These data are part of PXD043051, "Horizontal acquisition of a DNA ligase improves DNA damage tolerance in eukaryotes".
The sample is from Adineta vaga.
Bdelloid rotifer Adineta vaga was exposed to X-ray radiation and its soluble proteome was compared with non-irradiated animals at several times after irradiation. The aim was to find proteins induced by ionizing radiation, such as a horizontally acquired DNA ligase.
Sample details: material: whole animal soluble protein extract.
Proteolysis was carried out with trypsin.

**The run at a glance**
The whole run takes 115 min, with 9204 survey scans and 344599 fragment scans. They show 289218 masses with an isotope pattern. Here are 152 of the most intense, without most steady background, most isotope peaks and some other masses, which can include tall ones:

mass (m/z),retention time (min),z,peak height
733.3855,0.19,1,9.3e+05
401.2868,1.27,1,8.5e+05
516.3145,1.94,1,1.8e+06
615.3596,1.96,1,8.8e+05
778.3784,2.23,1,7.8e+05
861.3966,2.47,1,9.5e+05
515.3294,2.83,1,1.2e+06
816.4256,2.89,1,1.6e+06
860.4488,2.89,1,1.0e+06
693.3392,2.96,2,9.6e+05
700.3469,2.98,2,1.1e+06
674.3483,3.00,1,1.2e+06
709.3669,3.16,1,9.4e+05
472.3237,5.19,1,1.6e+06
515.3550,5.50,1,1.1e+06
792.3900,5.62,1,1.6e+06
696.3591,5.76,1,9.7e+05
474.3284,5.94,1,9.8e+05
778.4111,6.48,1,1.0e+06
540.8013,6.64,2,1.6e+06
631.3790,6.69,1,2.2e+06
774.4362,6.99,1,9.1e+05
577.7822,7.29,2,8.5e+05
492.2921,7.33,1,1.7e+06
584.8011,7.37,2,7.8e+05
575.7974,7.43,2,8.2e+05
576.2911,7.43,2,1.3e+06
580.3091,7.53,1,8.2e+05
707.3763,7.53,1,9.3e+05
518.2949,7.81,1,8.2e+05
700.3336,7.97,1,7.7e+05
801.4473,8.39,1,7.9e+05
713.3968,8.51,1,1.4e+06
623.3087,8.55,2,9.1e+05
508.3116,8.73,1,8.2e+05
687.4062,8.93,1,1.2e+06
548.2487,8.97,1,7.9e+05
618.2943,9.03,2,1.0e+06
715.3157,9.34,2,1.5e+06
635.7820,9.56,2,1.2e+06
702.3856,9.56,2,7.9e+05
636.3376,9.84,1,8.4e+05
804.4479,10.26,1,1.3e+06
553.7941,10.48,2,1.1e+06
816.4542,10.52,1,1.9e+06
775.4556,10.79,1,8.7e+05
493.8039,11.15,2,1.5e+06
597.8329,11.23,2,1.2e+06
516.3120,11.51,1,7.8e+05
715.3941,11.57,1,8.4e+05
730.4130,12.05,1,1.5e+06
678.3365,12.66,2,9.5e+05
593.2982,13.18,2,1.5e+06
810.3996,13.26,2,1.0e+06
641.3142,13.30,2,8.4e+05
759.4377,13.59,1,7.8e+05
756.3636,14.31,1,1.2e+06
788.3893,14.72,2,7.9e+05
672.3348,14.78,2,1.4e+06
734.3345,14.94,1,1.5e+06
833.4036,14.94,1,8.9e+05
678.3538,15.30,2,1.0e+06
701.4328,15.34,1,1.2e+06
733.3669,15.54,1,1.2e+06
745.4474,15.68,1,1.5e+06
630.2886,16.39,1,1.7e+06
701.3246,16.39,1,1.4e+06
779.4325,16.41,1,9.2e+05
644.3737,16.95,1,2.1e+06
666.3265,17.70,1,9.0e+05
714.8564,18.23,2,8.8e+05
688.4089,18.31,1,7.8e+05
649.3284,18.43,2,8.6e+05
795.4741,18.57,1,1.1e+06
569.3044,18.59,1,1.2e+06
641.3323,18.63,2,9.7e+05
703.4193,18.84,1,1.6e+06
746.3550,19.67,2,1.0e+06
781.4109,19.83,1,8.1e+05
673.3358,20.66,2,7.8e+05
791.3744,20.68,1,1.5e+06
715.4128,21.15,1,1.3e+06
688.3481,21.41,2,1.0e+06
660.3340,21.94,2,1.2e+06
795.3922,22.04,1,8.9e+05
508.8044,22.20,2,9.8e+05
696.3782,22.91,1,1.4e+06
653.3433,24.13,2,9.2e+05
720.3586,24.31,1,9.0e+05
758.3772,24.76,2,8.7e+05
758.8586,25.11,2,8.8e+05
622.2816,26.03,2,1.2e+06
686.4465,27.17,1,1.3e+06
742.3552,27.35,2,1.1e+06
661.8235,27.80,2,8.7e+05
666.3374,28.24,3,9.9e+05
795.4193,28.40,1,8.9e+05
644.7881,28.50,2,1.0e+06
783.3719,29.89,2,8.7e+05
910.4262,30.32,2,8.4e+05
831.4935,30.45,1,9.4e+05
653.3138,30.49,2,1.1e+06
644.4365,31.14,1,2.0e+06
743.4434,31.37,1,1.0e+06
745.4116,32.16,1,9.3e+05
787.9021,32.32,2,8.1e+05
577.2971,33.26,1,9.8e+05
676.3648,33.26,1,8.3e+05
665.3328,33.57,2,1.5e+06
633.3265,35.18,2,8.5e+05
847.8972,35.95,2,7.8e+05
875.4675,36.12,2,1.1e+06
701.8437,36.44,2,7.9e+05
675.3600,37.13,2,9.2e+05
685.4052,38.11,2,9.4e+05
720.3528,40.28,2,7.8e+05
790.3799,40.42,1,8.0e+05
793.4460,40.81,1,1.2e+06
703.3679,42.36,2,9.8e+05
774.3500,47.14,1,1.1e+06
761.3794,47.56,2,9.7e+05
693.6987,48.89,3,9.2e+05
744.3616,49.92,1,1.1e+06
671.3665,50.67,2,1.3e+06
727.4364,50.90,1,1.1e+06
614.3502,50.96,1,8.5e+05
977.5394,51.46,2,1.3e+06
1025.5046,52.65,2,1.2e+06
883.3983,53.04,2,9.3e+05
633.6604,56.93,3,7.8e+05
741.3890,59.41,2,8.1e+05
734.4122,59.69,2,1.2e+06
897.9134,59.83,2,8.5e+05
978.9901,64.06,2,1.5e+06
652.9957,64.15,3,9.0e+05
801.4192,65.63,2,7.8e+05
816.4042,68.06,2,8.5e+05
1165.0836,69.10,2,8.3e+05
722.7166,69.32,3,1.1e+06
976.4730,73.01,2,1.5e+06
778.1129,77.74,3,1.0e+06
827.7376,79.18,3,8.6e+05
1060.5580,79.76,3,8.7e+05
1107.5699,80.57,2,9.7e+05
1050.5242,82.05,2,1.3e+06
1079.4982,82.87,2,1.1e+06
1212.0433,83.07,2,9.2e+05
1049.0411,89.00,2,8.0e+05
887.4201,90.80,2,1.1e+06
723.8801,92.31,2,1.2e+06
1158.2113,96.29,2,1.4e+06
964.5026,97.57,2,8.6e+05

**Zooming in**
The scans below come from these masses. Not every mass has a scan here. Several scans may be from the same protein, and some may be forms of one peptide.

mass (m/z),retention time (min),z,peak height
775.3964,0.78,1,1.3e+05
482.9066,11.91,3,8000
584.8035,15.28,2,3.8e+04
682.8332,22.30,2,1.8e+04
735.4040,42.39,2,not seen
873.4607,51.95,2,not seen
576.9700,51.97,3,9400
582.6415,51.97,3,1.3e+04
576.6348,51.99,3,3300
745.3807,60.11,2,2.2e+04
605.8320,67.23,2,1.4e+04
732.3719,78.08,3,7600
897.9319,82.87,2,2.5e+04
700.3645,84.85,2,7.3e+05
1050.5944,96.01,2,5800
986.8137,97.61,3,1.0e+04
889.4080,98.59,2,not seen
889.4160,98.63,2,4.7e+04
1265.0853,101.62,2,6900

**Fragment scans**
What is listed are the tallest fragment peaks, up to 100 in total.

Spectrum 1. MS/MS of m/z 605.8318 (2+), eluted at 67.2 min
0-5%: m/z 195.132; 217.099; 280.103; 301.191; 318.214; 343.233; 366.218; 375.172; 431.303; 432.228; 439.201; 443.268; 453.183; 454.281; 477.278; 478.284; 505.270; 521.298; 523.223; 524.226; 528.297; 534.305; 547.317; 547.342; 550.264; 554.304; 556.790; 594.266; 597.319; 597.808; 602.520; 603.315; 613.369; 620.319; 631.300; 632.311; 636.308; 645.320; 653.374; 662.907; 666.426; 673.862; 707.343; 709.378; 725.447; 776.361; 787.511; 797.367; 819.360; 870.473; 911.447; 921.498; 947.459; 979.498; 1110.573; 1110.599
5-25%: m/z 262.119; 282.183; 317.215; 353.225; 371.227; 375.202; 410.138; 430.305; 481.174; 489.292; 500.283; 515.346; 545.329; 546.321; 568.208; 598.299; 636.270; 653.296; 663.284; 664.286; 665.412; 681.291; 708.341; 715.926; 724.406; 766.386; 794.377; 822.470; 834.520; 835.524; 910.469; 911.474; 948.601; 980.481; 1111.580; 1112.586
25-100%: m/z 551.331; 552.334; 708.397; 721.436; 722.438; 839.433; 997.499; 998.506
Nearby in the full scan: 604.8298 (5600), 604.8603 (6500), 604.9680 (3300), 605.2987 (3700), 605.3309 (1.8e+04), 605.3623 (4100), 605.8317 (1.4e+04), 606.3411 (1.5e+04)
Fragment annotation: 317.215 (y3); 430.305 (y4); 545.329 (y5); 708.397 (y6); 839.433 (y7); 910.469 (y8); 997.499 (y9); 1110.573 (y10); 371.227 (b4); 528.297 (y5-NH3); 979.498 (y9-H2O); 980.481 (y9-NH3); 282.183 (b3-H2O); 353.225 (b4-H2O); 343.233 (a4); 410.138 (MYD internal); 453.183 (SAMY internal); 481.174 (AMYD internal); 523.223 (MYDL internal); 524.226 (MYDL internal isotope); 911.474 (y8 isotope); 998.506 (y9 isotope); 1111.580 (y10 isotope)
Best match: VISAMYDLLGK with an M+1 precursor
Confidence in the match: 99%
Runners-up: none
Source protein: EF-hand domain-containing protein (EDS130_LOCUS28581, A0A815AW37, Adineta ricciae)

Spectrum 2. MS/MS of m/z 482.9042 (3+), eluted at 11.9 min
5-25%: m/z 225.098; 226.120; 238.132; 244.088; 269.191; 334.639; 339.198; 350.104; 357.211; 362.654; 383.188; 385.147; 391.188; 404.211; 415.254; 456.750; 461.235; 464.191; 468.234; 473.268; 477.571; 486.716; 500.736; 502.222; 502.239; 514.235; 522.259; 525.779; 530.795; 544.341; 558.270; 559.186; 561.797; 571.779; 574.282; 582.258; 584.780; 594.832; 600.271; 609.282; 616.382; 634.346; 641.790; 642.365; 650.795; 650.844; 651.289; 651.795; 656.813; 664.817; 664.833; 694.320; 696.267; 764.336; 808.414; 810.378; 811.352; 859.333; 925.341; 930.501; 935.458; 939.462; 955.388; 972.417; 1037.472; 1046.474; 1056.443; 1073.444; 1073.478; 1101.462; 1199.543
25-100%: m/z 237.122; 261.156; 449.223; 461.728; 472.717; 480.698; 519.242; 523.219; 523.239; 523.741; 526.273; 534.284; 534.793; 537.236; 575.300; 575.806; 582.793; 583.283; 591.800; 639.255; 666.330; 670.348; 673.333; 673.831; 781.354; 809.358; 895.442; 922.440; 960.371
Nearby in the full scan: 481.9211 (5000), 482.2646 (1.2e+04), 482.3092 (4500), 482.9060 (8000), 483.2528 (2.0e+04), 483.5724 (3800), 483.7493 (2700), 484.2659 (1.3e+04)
Fragment annotation: none made
Best match: unknown

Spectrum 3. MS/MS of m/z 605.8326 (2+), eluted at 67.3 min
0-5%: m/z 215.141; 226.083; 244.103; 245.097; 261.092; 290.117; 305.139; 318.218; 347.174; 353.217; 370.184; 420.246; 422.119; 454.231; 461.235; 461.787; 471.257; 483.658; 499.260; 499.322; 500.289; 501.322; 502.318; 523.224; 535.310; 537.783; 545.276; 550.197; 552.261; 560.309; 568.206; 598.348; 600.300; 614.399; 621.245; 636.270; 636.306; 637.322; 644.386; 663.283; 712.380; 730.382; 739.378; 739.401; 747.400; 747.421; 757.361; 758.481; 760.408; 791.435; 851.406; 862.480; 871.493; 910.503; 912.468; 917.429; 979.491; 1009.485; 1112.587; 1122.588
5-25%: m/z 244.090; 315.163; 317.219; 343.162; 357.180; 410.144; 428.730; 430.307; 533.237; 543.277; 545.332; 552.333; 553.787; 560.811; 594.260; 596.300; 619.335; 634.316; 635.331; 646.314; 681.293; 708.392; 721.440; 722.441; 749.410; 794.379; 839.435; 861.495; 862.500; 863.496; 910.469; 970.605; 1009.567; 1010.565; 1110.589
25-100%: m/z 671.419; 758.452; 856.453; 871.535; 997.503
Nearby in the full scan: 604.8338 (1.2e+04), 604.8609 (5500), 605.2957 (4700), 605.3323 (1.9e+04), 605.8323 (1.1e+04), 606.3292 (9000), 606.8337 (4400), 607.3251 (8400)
Fragment annotation: 317.219 (y3); 430.307 (y4); 545.332 (y5); 708.392 (y6); 839.435 (y7); 910.469 (y8); 997.503 (y9); 499.260 (y9++); 1110.589 (y10); 979.491 (y9-H2O); 353.217 (b4-H2O)
Best match: VISAMYDLLGK with an M+1 precursor
Confidence in the match: 99%
Runners-up: none
Source protein: EF-hand domain-containing protein (EDS130_LOCUS28581, A0A815AW37, Adineta ricciae)

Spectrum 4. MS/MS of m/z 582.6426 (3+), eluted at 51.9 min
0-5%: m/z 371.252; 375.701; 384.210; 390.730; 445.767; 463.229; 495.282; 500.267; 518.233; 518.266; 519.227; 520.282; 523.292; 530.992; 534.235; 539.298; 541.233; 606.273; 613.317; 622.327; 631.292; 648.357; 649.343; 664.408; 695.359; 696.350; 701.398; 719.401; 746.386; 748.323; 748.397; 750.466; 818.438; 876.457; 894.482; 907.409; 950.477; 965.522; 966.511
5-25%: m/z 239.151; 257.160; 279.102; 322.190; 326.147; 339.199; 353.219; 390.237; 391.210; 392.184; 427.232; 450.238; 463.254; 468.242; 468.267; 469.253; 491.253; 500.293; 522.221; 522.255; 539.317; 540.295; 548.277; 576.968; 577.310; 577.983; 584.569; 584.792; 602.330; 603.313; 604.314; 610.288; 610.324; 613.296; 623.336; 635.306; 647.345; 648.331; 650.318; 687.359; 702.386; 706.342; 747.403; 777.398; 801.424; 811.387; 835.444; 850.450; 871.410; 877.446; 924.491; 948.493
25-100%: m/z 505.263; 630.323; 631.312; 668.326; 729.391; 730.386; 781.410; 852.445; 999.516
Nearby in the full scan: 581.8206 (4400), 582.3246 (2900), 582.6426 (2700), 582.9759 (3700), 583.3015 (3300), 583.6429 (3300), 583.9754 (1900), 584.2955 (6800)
Fragment annotation: 390.237 (y3); 505.263 (y4); 668.326 (y5); 781.410 (y6); 391.210 (y6++); 852.445 (y7); 999.516 (y8); 500.267 (y8++); 257.160 (b2); 648.331 (b5); 747.403 (b6); 894.482 (b7); 965.522 (b8); 650.318 (y5-H2O); 326.147 (y5-NH3++); 491.253 (y8-H2O++); 622.327 (y10-H2O++); 239.151 (b2-H2O); 353.219 (b3-NH3); 468.242 (b4-NH3); 630.323 (b5-H2O); 631.312 (b5-NH3); 729.391 (b6-H2O); 730.386 (b6-NH3); 876.457 (b7-H2O); 877.446 (b7-NH3); 948.493 (b8-NH3); 576.968 (precursor-NH3+++); 392.184 (LDY internal); 522.221 (YDKD internal)
Best match: QKLDYVFALYDKDK
Confidence in the match: 99%
Runners-up: none
Source protein: EF-hand domain-containing protein (EDS130_LOCUS28581, A0A815AW37, Adineta ricciae)

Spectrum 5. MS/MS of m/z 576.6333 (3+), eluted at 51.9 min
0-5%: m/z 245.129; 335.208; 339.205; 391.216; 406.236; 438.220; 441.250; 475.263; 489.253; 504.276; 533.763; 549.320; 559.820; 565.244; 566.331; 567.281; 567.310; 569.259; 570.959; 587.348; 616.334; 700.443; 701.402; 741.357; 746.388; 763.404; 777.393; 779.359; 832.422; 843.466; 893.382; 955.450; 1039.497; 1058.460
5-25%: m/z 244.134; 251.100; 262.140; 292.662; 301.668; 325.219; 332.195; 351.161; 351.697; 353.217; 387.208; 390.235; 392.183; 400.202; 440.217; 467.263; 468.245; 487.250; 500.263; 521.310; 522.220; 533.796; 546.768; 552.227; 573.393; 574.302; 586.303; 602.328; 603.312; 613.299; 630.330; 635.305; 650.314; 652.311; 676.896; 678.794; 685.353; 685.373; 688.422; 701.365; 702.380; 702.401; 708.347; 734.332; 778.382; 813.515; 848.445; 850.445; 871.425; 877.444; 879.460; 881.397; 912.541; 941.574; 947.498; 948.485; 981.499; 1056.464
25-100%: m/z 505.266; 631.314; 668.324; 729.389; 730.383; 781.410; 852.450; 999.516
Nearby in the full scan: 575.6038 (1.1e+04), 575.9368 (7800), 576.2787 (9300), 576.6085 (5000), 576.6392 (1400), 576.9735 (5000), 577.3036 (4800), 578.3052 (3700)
Compared with scan 4, this peptide measures about 18.03 Da lighter. Recurring here: scan 4's y3, y4, y5, y6, y6++, y7, y8 and y8++. Moved by the same mass: scan 4's b6 to 729.389, b8 to 947.498.
Fragment annotation: 262.140 (y2); 390.235 (y3); 505.266 (y4); 668.324 (y5); 781.410 (y6); 391.216 (y6++); 852.450 (y7); 999.516 (y8); 500.263 (y8++); 467.263 (b4); 630.330 (b5); 729.389 (b6); 947.498 (b8); 244.134 (y2-H2O); 487.250 (y4-H2O); 650.314 (y5-H2O); 763.404 (y6-H2O); 981.499 (y8-H2O); 353.217 (b3-NH3); 613.299 (b5-NH3); 603.312 (b10-H2O++); 602.328 (a5); 701.402 (a6); 570.959 (precursor-NH3+++); 332.195 (FAL internal); 339.205 (KLD[-18.0106] internal); 392.183 (LYD internal); 522.220 (YDKD internal)
Best match: QKLD[-18.0106]YVFALYDKDK
Confidence in the match: 50%
Runners-up: none
Source protein: EF-hand domain-containing protein (EDS130_LOCUS28581, A0A815AW37, Adineta ricciae), if the peptide is right

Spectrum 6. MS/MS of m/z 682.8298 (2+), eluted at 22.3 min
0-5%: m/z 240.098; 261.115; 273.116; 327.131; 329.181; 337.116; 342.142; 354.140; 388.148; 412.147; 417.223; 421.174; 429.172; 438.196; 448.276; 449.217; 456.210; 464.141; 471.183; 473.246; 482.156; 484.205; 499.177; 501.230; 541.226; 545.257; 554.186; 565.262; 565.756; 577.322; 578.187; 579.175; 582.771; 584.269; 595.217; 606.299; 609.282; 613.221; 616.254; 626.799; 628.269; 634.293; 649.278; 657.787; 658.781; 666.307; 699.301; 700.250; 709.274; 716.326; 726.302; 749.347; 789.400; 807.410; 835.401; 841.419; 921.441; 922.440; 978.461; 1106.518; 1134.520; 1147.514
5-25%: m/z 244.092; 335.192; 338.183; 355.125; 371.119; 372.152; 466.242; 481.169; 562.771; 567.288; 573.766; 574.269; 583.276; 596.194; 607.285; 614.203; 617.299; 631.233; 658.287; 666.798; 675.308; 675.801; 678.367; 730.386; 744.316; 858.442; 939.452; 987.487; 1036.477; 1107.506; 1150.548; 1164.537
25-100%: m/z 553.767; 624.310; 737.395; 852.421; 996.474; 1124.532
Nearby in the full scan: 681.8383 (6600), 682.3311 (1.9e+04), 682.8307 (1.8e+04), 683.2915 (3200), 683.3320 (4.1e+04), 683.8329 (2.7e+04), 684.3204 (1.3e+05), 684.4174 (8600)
Fragment annotation: 335.192 (y3); 448.276 (y4); 577.322 (y5); 678.367 (y6); 807.410 (y7); 922.440 (y8); 1036.477 (y9); 1164.537 (y10); 582.771 (y10++); 329.181 (b3); 789.400 (y7-H2O); 1147.514 (y10-NH3); 573.766 (y10-H2O++); 541.226 (b5-NH3); 574.269 (y10-H2O++ isotope); 583.276 (y10++ isotope)
Best match: SIQNDETEISTK
Confidence in the match: 90%
Runners-up: none
Source protein: MMS19 nucleotide excision repair protein (JYZ213_LOCUS8899, A0A813X3D7, Adineta steineri)

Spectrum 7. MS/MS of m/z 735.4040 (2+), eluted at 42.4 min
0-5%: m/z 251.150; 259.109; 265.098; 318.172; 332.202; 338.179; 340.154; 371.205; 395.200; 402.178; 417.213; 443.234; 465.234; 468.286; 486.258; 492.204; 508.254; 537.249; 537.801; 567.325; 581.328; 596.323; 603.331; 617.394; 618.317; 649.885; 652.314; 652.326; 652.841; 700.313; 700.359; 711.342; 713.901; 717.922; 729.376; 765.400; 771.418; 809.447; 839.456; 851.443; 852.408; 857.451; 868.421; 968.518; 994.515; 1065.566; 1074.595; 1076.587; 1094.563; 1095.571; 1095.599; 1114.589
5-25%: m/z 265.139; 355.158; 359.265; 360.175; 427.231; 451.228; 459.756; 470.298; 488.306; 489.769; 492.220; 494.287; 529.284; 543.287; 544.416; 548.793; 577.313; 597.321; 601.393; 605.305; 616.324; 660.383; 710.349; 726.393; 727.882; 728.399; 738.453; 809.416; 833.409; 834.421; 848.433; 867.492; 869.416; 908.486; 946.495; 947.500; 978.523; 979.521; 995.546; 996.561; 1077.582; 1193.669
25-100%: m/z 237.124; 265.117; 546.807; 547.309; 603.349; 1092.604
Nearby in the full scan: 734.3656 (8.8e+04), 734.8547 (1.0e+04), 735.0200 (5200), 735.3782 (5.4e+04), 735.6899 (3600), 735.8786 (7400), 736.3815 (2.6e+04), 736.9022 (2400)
Fragment annotation: 359.265 (y3); 488.306 (y4); 601.393 (y5); 738.453 (y6); 867.492 (y7); 995.546 (y8); 1092.604 (y9); 546.807 (y9++); 603.349 (y10++); 265.117 (b2); 869.416 (b7); 470.298 (y4-H2O); 978.523 (y8-NH3); 489.769 (y8-NH3++); 1074.595 (y9-H2O); 537.801 (y9-H2O++); 237.124 (a2); 726.393 (precursor-H2O++); 251.150 (HI internal); 355.158 (PQE internal); 492.220 (PQEH internal); 508.254 (QEHI internal); 605.305 (PQEHI internal); 547.309 (y9++ isotope)
Best match: TYIPQEHIEVIK
Confidence in the match: 99%
Runners-up: none
Source protein: Hemimethylated DNA-binding domain-containing protein (XAT740_LOCUS22454, A0A814USP1, Adineta ricciae)

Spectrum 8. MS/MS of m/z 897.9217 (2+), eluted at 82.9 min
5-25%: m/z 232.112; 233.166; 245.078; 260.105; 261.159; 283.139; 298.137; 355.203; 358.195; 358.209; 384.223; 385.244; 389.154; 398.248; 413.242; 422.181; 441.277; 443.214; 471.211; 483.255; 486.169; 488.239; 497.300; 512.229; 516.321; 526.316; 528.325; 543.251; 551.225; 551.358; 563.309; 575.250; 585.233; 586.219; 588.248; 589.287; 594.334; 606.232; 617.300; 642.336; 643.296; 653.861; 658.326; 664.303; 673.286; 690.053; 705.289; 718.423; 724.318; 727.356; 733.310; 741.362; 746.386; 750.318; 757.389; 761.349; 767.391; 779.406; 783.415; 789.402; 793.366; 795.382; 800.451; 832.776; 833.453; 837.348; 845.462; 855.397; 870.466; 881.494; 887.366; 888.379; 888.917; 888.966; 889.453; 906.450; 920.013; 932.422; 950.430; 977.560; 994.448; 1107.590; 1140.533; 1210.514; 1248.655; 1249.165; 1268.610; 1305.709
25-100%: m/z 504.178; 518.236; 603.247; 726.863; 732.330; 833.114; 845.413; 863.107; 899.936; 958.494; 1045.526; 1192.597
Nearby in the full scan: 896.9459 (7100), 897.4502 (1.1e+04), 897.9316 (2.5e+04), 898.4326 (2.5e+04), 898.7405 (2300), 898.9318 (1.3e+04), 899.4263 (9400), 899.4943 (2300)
Fragment annotation: 518.236 (y4); 617.300 (y5); 732.330 (y6); 845.413 (y7); 958.494 (y8); 1045.526 (y9); 1192.597 (y10); 260.105 (b2); 389.154 (b3); 504.178 (b4); 603.247 (b5); 750.318 (b6); 837.348 (b7); 950.430 (b8); 486.169 (b4-H2O); 585.233 (b5-H2O); 932.422 (b8-H2O); 232.112 (a2); 575.250 (a5); 888.917 (precursor-H2O++); 245.078 (ED internal); 443.214 (VEDV internal)
Best match: C[+57.0215]VEDVFSLIDVNNDR
Confidence in the match: 99%
Runners-up: none
Source protein: EF-hand domain-containing protein (EDS130_LOCUS28581, A0A815AW37, Adineta ricciae)
Probable second peptide in the scan: IVEALQFSELLESC[+57.0215]R (2+, m/z 897.46): 413.242 (b4); 422.181 (y3); 551.225 (y4); 1140.533 (y9)

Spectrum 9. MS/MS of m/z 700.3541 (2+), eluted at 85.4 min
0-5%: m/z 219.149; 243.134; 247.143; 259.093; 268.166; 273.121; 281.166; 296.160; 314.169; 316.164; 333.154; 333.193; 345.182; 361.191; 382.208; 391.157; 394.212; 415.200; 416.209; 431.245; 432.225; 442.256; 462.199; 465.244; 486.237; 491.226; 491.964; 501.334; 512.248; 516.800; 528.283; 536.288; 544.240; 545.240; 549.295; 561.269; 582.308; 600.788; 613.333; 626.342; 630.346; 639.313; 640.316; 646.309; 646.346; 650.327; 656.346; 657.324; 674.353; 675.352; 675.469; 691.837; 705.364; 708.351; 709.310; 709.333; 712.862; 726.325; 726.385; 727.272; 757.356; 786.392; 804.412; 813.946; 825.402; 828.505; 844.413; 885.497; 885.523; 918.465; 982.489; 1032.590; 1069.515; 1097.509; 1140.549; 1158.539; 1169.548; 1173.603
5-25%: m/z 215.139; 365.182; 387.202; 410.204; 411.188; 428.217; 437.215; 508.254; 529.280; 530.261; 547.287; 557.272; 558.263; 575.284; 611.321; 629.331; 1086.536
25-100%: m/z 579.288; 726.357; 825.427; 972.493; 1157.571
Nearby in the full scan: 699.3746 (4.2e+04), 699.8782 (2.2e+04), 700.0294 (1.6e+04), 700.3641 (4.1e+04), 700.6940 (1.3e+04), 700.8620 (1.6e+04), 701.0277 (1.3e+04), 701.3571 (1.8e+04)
Fragment annotation: 437.215 (y3); 508.254 (y4); 579.288 (y5); 726.357 (y6); 825.427 (y7); 972.493 (y8); 1086.536 (y9); 1157.571 (y10); 243.134 (b2); 314.169 (b3); 428.217 (b4); 575.284 (b5); 674.353 (b6); 273.121 (y2-NH3); 491.226 (y4-NH3); 708.351 (y6-H2O); 709.333 (y6-NH3); 1069.515 (y9-NH3); 1140.549 (y10-NH3); 296.160 (b3-H2O); 410.204 (b4-H2O); 411.188 (b4-NH3); 557.272 (b5-H2O); 558.263 (b5-NH3); 656.346 (b6-H2O); 657.324 (b6-NH3); 215.139 (a2); 547.287 (a5); 691.837 (precursor-NH3++); 219.149 (FV-CO internal); 247.143 (FV internal); 333.154 (ANF internal); 394.212 (FVF internal); 432.225 (ANFV internal)
Best match: EIANFVFAAFDR
Confidence in the match: 99%
Runners-up: none
Source protein: EF-hand domain-containing protein (EDS130_LOCUS28581, A0A815AW37, Adineta ricciae)

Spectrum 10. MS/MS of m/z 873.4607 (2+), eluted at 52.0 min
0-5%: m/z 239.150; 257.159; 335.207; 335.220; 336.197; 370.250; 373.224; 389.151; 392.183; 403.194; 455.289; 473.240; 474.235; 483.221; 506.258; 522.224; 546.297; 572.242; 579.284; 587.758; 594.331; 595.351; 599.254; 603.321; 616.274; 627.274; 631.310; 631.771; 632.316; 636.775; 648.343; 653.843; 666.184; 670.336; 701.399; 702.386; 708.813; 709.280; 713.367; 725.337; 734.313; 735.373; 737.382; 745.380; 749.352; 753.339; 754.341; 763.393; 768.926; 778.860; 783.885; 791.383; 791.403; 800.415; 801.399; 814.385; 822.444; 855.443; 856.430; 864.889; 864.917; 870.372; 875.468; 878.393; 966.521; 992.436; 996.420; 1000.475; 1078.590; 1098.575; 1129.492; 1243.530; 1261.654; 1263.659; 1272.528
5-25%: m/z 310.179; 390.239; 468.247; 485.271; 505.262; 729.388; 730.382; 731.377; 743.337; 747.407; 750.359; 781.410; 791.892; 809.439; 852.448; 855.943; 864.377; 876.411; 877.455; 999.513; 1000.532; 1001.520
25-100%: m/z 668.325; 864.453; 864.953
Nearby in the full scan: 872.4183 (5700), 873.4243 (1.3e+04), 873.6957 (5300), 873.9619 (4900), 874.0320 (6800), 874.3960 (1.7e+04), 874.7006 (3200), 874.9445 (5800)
Same neutral mass as scan 4, at another charge and at about the same time. Recurring here: that scan's b5, b6, y3, y4, y5, y6, y7 and y8.
Fragment annotation: 390.239 (y3); 505.262 (y4); 668.325 (y5); 781.410 (y6); 852.448 (y7); 999.513 (y8); 1098.575 (y9); 1261.654 (y10); 745.380 (y12++); 809.439 (y13++); 257.159 (b2); 370.250 (b3); 485.271 (b4); 648.343 (b5); 747.407 (b6); 1078.590 (b9); 800.415 (b13++); 763.393 (y6-H2O); 239.150 (b2-H2O); 468.247 (b4-NH3); 631.310 (b5-NH3); 729.388 (b6-H2O); 730.382 (b6-NH3); 877.455 (b7-NH3); 670.336 (b11-NH3++); 791.403 (b13-H2O++); 791.892 (b13-NH3++); 864.453 (precursor-H2O++); 864.953 (precursor-NH3++); 392.183 (LDY internal)
Best match: QKLDYVFALYDKDK
Confidence in the match: 99%
Runners-up: none
Source protein: EF-hand domain-containing protein (EDS130_LOCUS28581, A0A815AW37, Adineta ricciae)

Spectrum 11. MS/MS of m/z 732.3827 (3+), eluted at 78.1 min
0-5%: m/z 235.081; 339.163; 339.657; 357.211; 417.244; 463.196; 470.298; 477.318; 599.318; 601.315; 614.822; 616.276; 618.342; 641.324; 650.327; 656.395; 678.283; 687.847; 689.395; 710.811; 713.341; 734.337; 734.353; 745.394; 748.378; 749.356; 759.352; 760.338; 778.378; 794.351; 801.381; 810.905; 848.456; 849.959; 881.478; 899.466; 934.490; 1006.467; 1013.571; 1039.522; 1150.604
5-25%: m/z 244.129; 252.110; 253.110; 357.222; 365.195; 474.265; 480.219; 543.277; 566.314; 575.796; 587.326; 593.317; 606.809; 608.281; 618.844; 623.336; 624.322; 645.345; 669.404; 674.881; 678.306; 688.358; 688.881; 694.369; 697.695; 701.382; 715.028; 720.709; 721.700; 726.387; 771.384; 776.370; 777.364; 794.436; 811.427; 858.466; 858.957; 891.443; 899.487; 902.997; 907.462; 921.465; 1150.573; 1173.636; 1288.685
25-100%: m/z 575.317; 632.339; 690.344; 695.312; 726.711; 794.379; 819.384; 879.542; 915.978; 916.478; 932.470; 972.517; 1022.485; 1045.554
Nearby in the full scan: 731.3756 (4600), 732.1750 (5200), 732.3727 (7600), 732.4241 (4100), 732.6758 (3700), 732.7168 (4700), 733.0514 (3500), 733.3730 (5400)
Fragment annotation: 417.244 (y3); 474.265 (y4); 575.317 (y5); 690.344 (y6); 819.384 (y7); 932.470 (y8); 1045.554 (y9); 1173.636 (y10); 587.326 (y10++); 1288.685 (y11); 701.382 (y12++); 794.436 (y14++); 858.466 (y15++); 915.978 (y16++); 972.517 (y17++); 694.369 (y18+++); 252.110 (b2); 365.195 (b3); 480.219 (b4); 608.281 (b5); 695.312 (b6); 794.379 (b7); 907.462 (b8); 1022.485 (b9); 1150.573 (b10); 575.796 (b10++); 632.339 (b11++); 688.881 (b12++); 810.905 (b14++); 801.381 (y7-H2O); 849.959 (y15-NH3++); 235.081 (b2-NH3); 463.196 (b4-NH3); 678.283 (b6-NH3); 776.370 (b7-H2O); 777.364 (b7-NH3); 623.336 (b11-H2O++); 726.387 (precursor-H2O+++); 726.711 (precursor-NH3+++); 244.129 (DK internal); 357.211 (IDK internal); 470.298 (IDKL internal); 916.478 (y16++ isotope)
Best match: NHIDQSVIDKLIEDTGLER
Confidence in the match: 99%
Runners-up: none
Source protein: EF-hand domain-containing protein (EDS130_LOCUS28581, A0A815AW37, Adineta ricciae)

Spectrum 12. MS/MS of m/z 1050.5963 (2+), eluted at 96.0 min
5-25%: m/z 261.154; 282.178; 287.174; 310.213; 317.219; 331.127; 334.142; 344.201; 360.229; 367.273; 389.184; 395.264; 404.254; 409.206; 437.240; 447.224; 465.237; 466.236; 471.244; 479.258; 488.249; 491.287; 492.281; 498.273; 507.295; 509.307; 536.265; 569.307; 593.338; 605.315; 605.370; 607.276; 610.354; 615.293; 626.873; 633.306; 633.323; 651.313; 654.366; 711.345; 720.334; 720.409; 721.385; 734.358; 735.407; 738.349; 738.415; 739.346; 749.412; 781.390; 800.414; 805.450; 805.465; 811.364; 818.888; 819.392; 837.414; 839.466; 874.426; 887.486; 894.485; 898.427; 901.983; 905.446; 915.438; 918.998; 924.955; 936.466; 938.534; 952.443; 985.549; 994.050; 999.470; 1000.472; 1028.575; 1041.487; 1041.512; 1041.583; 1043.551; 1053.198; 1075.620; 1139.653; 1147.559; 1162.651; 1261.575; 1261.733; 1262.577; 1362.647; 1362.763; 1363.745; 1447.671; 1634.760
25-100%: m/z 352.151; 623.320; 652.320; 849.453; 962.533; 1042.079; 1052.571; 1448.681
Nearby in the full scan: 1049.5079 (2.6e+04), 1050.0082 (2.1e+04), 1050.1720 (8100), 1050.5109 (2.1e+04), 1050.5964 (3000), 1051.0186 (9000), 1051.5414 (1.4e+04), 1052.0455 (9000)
Fragment annotation: 317.219 (y3); 282.178 (b3); 395.264 (b4); 509.307 (b5); 610.354 (b6); 738.415 (b7); 839.466 (b8); 492.281 (b5-NH3); 593.338 (b6-NH3); 720.409 (b7-H2O); 721.385 (b7-NH3); 1041.583 (precursor-NH3++); 1042.079 (precursor-NH3++ isotope)
Best match: IPAINTQTASLINMISNAVK with an M+1 precursor
Confidence in the match: 50%
Runners-up: none
Source protein: MMS19 nucleotide excision repair protein (JYZ213_LOCUS8899, A0A813X3D7, Adineta steineri), if the peptide is right

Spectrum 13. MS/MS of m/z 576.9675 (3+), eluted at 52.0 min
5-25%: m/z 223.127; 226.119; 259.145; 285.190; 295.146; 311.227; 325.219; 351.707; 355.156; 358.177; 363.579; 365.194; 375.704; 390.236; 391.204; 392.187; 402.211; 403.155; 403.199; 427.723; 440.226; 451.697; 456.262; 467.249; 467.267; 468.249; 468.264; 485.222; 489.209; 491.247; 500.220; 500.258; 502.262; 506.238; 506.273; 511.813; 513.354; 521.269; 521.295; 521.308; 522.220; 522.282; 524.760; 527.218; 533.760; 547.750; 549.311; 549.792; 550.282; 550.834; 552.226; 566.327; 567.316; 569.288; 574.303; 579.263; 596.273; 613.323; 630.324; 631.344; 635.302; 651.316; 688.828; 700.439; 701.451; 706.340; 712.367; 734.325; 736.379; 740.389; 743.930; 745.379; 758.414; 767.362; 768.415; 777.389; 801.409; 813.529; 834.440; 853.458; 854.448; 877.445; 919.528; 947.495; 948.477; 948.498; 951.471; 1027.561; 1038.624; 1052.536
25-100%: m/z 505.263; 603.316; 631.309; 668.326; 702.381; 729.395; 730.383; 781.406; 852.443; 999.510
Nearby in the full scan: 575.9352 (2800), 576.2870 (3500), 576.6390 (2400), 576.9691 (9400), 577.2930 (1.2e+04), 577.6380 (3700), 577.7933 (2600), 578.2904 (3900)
Against scan 4, the neutral mass is about 17.03 Da lighter. Shared peaks include that scan's y3, y4, y5, y6, y6++, y7, y8 and y8++. Moved by the same mass: that scan's b5 to 631.309, b6 to 730.383, b7 to 877.445, b8 to 948.477.
Fragment annotation: 390.236 (y3); 505.263 (y4); 668.326 (y5); 781.406 (y6); 391.204 (y6++); 852.443 (y7); 999.510 (y8); 500.258 (y8++); 549.792 (y9++); 688.828 (y11++); 745.379 (y12++); 468.249 (b4); 631.309 (b5); 730.383 (b6); 877.445 (b7); 948.477 (b8); 834.440 (y7-H2O); 491.247 (y8-H2O++); 736.379 (y12-H2O++); 712.367 (b6-H2O); 522.282 (b9-H2O++); 325.219 (a3); 603.316 (a5); 702.381 (a6); 522.220 (YDKD internal)
Best match: [-17.0265]-QKLDYVFALYDKDK
Confidence in the match: 99%
Runners-up: none
Source protein: EF-hand domain-containing protein (EDS130_LOCUS28581, A0A815AW37, Adineta ricciae)

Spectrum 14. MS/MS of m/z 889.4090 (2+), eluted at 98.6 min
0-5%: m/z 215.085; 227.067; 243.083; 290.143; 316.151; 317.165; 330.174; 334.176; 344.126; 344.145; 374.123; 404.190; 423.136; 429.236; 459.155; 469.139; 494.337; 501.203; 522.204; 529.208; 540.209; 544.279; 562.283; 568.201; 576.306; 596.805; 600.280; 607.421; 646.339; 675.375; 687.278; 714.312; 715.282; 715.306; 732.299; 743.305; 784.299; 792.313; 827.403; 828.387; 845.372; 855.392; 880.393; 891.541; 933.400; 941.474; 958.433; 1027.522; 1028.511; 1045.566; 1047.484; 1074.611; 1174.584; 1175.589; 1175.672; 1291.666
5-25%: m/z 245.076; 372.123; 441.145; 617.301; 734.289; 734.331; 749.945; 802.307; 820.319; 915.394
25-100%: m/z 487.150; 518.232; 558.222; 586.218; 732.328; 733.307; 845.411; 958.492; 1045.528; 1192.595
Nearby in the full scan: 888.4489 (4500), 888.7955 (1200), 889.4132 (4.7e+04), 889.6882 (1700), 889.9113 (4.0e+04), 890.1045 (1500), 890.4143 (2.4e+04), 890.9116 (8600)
Against scan 8, this peptide measures about 17.03 Da lighter. Shared peaks include that scan's y4, y5, y6, y7, y8, y9 and y10. Moved by the same mass: scan 8's b2 to 243.083, b3 to 372.123, b4 to 487.150, b5 to 586.218, b7 to 820.319.
Fragment annotation: 290.143 (y2); 404.190 (y3); 518.232 (y4); 617.301 (y5); 732.328 (y6); 845.411 (y7); 958.492 (y8); 1045.528 (y9); 1192.595 (y10); 596.805 (y10++); 1291.666 (y11); 646.339 (y11++); 243.083 (b2); 372.123 (b3); 487.150 (b4); 586.218 (b5); 820.319 (b7); 933.400 (b8); 501.203 (y4-NH3); 600.280 (y5-NH3); 714.312 (y6-H2O); 715.306 (y6-NH3); 827.403 (y7-H2O); 828.387 (y7-NH3); 941.474 (y8-NH3); 1027.522 (y9-H2O); 1028.511 (y9-NH3); 1174.584 (y10-H2O); 469.139 (b4-H2O); 715.282 (b6-H2O); 802.307 (b7-H2O); 915.394 (b8-H2O); 215.085 (a2); 344.126 (a3); 459.155 (a4); 558.222 (a5); 227.067 (ED-H2O internal); 245.076 (ED internal); 334.176 (VFS internal); 344.145 (VED internal); 429.236 (SLID internal); 1175.589 (y10-H2O isotope)
Best match: C[+39.9949]VEDVFSLIDVNNDR
Confidence in the match: 75%
Runners-up: none
Source protein: EF-hand domain-containing protein (EDS130_LOCUS28581, A0A815AW37, Adineta ricciae), if the peptide is right

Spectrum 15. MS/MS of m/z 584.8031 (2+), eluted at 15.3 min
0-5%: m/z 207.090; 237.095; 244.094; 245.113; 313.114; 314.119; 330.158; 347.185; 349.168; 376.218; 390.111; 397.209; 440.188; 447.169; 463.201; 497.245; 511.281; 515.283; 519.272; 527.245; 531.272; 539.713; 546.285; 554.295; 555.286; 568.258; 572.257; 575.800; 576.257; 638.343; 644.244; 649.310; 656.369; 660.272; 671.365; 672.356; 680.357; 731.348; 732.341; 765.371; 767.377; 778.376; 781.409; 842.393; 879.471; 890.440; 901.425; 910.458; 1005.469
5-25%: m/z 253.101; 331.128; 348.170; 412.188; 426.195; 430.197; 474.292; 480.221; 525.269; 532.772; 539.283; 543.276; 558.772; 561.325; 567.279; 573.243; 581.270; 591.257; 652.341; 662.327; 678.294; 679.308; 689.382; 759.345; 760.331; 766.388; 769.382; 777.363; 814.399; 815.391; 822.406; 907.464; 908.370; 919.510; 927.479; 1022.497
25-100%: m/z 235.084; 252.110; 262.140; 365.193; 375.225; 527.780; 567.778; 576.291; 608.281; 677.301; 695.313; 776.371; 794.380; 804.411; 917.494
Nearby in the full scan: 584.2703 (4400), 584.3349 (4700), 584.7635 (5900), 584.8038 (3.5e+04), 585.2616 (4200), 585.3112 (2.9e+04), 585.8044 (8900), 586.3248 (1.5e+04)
Relative to scan 11, the neutral mass is about 1026.53 Da lighter. The peaks in common include scan 11's b2, b3, b4, b5, b6, b7, b8 and b9.
Fragment annotation: 262.140 (y2); 375.225 (y3); 474.292 (y4); 561.325 (y5); 689.382 (y6); 804.411 (y7); 917.494 (y8); 527.780 (y9++); 252.110 (b2); 365.193 (b3); 480.221 (b4); 608.281 (b5); 695.313 (b6); 794.380 (b7); 907.464 (b8); 1022.497 (b9); 245.113 (y2-NH3); 672.356 (y6-NH3); 519.272 (y9-NH3++); 235.084 (b2-NH3); 347.185 (b3-H2O); 348.170 (b3-NH3); 591.257 (b5-NH3); 677.301 (b6-H2O); 776.371 (b7-H2O); 890.440 (b8-NH3); 1005.469 (b9-NH3); 766.388 (a7); 879.471 (a8); 575.800 (precursor-H2O++); 576.291 (precursor-NH3++); 244.094 (DQ internal); 313.114 (DQS-H2O internal); 331.128 (DQS internal); 430.197 (DQSV internal)
Best match: NHIDQSVIDK
Confidence in the match: 99%
Runners-up: none
Source protein: EF-hand domain-containing protein (EDS130_LOCUS28581, A0A815AW37, Adineta ricciae)

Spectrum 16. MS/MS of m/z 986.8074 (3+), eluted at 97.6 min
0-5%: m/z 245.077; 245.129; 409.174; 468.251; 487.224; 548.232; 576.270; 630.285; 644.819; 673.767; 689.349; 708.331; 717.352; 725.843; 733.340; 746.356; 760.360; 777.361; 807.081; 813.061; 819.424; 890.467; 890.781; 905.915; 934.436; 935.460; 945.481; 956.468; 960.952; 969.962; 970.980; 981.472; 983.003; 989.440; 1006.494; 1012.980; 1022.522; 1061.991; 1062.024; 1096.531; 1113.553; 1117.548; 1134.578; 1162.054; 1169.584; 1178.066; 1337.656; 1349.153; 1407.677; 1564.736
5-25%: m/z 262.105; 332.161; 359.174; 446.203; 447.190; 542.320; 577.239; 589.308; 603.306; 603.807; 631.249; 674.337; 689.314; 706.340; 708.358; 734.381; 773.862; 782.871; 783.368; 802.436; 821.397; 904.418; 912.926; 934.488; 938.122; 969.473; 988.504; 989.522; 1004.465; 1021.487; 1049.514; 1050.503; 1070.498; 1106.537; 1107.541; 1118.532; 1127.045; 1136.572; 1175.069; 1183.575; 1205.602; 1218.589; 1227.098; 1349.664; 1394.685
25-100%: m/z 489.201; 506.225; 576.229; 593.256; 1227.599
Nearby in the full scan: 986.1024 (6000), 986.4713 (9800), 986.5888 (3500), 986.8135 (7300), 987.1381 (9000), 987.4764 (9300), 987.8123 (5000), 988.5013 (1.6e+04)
Fragment annotation: 262.105 (y2); 409.174 (y3); 506.225 (y4); 593.256 (y5); 706.340 (y6); 819.424 (y7); 1021.487 (y9); 1134.578 (y10); 1394.685 (y12); 674.337 (b6); 821.397 (b7); 934.488 (b8); 1049.514 (b9); 1106.537 (b10); 1205.602 (b11); 603.306 (b11++); 725.843 (b13++); 1564.736 (b14); 782.871 (b14++); 912.926 (b16++); 969.473 (b17++); 1012.980 (b18++); 1070.498 (b19++); 1127.045 (b20++); 1183.575 (b21++); 1227.098 (b22++); 1349.153 (b24++); 245.077 (y2-NH3); 489.201 (y4-NH3); 576.229 (y5-NH3); 689.314 (y6-NH3); 1004.465 (y9-NH3); 1117.548 (y10-NH3); 773.862 (b14-H2O++); 904.418 (b16-NH3++); 960.952 (b17-NH3++); 1061.991 (b19-NH3++); 1118.532 (b20-NH3++); 1175.069 (b21-NH3++); 1218.589 (b22-NH3++); 245.129 (PF internal); 332.161 (SPF internal); 359.174 (PFN internal); 446.203 (SPFN internal); 576.270 (PYLSD internal); 689.349 (PYLSDI internal); 603.807 (b11++ isotope); 783.368 (b14++ isotope); 1227.599 (b22++ isotope); 1349.664 (b24++ isotope)
Best match: SLTKDEFIDGVMNNPYLSDIISPFNE
Confidence in the match: 99%
Runners-up: none
Source protein: EF-hand domain-containing protein (EDS130_LOCUS28581, A0A815AW37, Adineta ricciae)

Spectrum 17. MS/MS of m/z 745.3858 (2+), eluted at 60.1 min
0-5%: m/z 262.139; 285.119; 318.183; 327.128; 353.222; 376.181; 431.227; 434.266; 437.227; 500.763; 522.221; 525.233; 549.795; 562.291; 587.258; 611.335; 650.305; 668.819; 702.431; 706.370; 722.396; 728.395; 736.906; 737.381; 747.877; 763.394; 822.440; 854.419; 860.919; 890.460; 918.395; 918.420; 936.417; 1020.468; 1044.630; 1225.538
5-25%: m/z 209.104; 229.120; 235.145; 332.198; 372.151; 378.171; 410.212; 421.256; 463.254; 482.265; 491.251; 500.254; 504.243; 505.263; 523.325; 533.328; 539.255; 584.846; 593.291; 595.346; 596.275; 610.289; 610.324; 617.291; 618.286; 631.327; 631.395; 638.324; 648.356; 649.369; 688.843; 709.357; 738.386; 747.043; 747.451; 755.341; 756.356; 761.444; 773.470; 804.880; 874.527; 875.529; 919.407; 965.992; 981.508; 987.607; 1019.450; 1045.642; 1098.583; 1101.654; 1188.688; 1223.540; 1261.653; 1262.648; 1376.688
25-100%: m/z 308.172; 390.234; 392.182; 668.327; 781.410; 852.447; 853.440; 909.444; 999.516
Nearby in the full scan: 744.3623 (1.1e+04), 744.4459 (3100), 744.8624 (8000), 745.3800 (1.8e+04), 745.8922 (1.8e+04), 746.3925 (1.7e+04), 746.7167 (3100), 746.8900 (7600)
Compared with scan 4, this peptide measures about 256.15 Da lighter. The peaks in common include that scan's y3, y4, y5, y6, y7 and y8. Moved by the same mass: scan 4's b5 to 392.182 (b3 here), b6 to 491.251 (b4 here), b7 to 638.324 (b5 here), b8 to 709.357 (b6 here).
Fragment annotation: 262.139 (y2); 390.234 (y3); 505.263 (y4); 668.327 (y5); 781.410 (y6); 852.447 (y7); 999.516 (y8); 1098.583 (y9); 549.795 (y9++); 1261.653 (y10); 631.327 (y10++); 1376.688 (y11); 688.843 (y11++); 229.120 (b2); 392.182 (b3); 491.251 (b4); 638.324 (b5); 709.357 (b6); 822.440 (b7); 763.394 (y6-H2O); 981.508 (y8-H2O); 463.254 (a4); 610.324 (a5); 318.183 (VFA internal); 332.198 (FAL internal); 522.221 (YDKD internal); 525.233 (DYVF internal); 1262.648 (y10 isotope)
Best match: LDYVFALYDKDK
Confidence in the match: 99%
Runners-up: none
Source protein: EF-hand domain-containing protein (EDS130_LOCUS28581, A0A815AW37, Adineta ricciae)

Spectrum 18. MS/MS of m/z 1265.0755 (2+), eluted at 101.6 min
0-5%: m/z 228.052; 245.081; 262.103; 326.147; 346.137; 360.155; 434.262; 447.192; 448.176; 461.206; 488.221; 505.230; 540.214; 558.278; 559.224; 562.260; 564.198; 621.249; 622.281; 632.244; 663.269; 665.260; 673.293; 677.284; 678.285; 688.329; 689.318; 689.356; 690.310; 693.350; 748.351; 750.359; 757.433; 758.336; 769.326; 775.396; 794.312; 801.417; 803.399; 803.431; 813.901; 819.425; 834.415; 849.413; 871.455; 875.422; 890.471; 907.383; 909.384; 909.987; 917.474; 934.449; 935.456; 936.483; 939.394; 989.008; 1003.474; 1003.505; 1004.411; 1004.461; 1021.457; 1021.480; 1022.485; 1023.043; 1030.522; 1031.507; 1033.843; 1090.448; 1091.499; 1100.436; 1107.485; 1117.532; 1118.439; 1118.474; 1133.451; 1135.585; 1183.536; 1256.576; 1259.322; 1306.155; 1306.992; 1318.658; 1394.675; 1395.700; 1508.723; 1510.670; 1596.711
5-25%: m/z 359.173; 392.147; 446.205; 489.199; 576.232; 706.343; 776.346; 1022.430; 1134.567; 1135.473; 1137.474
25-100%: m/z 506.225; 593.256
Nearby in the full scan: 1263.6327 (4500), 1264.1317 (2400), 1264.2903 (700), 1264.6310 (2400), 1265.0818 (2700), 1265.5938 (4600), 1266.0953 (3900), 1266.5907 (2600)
Relative to scan 16, the neutral mass is about 429.26 Da lighter. Recurring here: scan 16's y2, y4, y5, y6, y7, y9, y10 and y12. Moved by the same mass: scan 16's b6 to 245.081 (b2 here), b8 to 505.230 (b4 here), b10 to 677.284 (b6 here), b11 to 776.346 (b7 here), b14 to 1135.473 (b10 here).
Fragment annotation: 262.103 (y2); 506.225 (y4); 593.256 (y5); 706.343 (y6); 819.425 (y7); 934.449 (y8); 1021.480 (y9); 1134.567 (y10); 1394.675 (y12); 1508.723 (y13); 245.081 (b2); 392.147 (b3); 505.230 (b4); 677.284 (b6); 776.346 (b7); 907.383 (b8); 1135.473 (b10); 488.221 (y4-H2O); 489.199 (y4-NH3); 576.232 (y5-NH3); 688.329 (y6-H2O); 689.318 (y6-NH3); 801.417 (y7-H2O); 1003.474 (y9-H2O); 1004.461 (y9-NH3); 1117.532 (y10-NH3); 758.336 (b7-H2O); 1004.411 (b9-NH3); 1118.439 (b10-NH3); 748.351 (a7); 1107.485 (a10); 1256.576 (precursor-NH3++); 326.147 (NNP internal); 359.173 (PFN internal); 446.205 (SPFN internal); 689.356 (PYLSDI internal)
Best match: DEFIDGVMNNPYLSDIISPFNE
Confidence in the match: 99%
Runners-up: none
Source protein: EF-hand domain-containing protein (EDS130_LOCUS28581, A0A815AW37, Adineta ricciae)

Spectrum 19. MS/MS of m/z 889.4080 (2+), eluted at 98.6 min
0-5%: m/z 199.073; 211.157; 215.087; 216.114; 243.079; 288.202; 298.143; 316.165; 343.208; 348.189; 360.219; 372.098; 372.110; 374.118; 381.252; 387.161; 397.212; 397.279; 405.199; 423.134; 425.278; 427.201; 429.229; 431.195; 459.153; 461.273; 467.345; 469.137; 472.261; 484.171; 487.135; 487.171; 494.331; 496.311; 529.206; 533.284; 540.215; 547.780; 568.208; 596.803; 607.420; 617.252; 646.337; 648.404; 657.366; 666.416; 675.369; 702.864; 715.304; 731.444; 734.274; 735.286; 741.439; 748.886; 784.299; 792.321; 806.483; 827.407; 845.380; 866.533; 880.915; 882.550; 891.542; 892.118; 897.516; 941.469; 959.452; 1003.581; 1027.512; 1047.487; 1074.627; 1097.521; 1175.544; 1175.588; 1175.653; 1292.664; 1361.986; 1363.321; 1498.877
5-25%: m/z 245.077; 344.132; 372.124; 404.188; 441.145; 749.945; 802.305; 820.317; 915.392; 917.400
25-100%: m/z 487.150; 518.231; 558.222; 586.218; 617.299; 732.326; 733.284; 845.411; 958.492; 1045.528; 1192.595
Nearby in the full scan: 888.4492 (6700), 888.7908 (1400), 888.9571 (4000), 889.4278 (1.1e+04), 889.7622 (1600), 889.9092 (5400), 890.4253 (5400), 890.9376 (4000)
Compared with scan 8, the neutral mass is about 17.03 Da lighter. Shared peaks include scan 8's y4, y5, y6, y7, y8, y9 and y10. Shifted by that mass: scan 8's b2 to 243.079, b3 to 372.124, b4 to 487.150, b5 to 586.218, b6 to 733.284.
Fragment annotation: 404.188 (y3); 518.231 (y4); 617.299 (y5); 732.326 (y6); 845.411 (y7); 958.492 (y8); 1045.528 (y9); 1192.595 (y10); 596.803 (y10++); 646.337 (y11++); 243.079 (b2); 372.124 (b3); 487.150 (b4); 586.218 (b5); 733.284 (b6); 820.317 (b7); 387.161 (y3-NH3); 715.304 (y6-NH3); 827.407 (y7-H2O); 941.469 (y8-NH3); 1027.512 (y9-H2O); 469.137 (b4-H2O); 568.208 (b5-H2O); 802.305 (b7-H2O); 915.392 (b8-H2O); 215.087 (a2); 344.132 (a3); 459.153 (a4); 558.222 (a5); 792.321 (a7); 245.077 (ED internal); 348.189 (FSL internal); 461.273 (FSLI internal)
Best match: C[+39.9949]VEDVFSLIDVNNDR
Confidence in the match: 75%
Runners-up: none
Source protein: EF-hand domain-containing protein (EDS130_LOCUS28581, A0A815AW37, Adineta ricciae), if the peptide is right

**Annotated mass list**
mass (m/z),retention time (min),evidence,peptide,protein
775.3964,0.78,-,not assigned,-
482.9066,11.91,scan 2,not assigned,-
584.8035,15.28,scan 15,NHIDQSVIDK,EF-hand domain-containing protein (A0A815AW37)
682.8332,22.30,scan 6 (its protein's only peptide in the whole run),SIQNDETEISTK,MMS19 nucleotide excision repair protein (A0A813X3D7) (rests on one peptide)
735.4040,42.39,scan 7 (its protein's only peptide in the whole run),TYIPQEHIEVIK,Hemimethylated DNA-binding domain-containing protein (A0A814USP1) (rests on one peptide)
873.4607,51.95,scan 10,QKLDYVFALYDKDK,EF-hand domain-containing protein (A0A815AW37)
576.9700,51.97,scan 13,[-17.0265]-QKLDYVFALYDKDK,EF-hand domain-containing protein (A0A815AW37)
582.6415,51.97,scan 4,QKLDYVFALYDKDK,EF-hand domain-containing protein (A0A815AW37)
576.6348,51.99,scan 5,QKLD[-18.0106]YVFALYDKDK (uncertain),"EF-hand domain-containing protein (A0A815AW37), if the peptide is right"
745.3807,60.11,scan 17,LDYVFALYDKDK,EF-hand domain-containing protein (A0A815AW37)
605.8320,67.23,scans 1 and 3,VISAMYDLLGK with an M+1 precursor,EF-hand domain-containing protein (A0A815AW37)
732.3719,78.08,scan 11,NHIDQSVIDKLIEDTGLER,EF-hand domain-containing protein (A0A815AW37)
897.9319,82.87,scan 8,C[+57.0215]VEDVFSLIDVNNDR,EF-hand domain-containing protein (A0A815AW37)
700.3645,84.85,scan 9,EIANFVFAAFDR,EF-hand domain-containing protein (A0A815AW37)
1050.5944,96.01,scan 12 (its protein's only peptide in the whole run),IPAINTQTASLINMISNAVK with an M+1 precursor (uncertain),"MMS19 nucleotide excision repair protein (A0A813X3D7), if the peptide is right (rests on one peptide)"
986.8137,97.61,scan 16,SLTKDEFIDGVMNNPYLSDIISPFNE,EF-hand domain-containing protein (A0A815AW37)
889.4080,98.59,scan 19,C[+39.9949]VEDVFSLIDVNNDR (uncertain),"EF-hand domain-containing protein (A0A815AW37), if the peptide is right"
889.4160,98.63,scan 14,C[+39.9949]VEDVFSLIDVNNDR (uncertain),"EF-hand domain-containing protein (A0A815AW37), if the peptide is right"
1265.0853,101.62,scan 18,DEFIDGVMNNPYLSDIISPFNE,EF-hand domain-containing protein (A0A815AW37)

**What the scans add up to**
- Scans 1, 3, 4, 8, 9, 10, 11, 13, 15, 16, 17 and 18: 9 peptides of EF-hand domain-containing protein (EDS130_LOCUS28581, A0A815AW37, Adineta ricciae). These scans cover residues 8-26, 67-78, 103-116, 128-138 and 148-188 of its 188 residues. Scans 5, 14 and 19 may belong here too.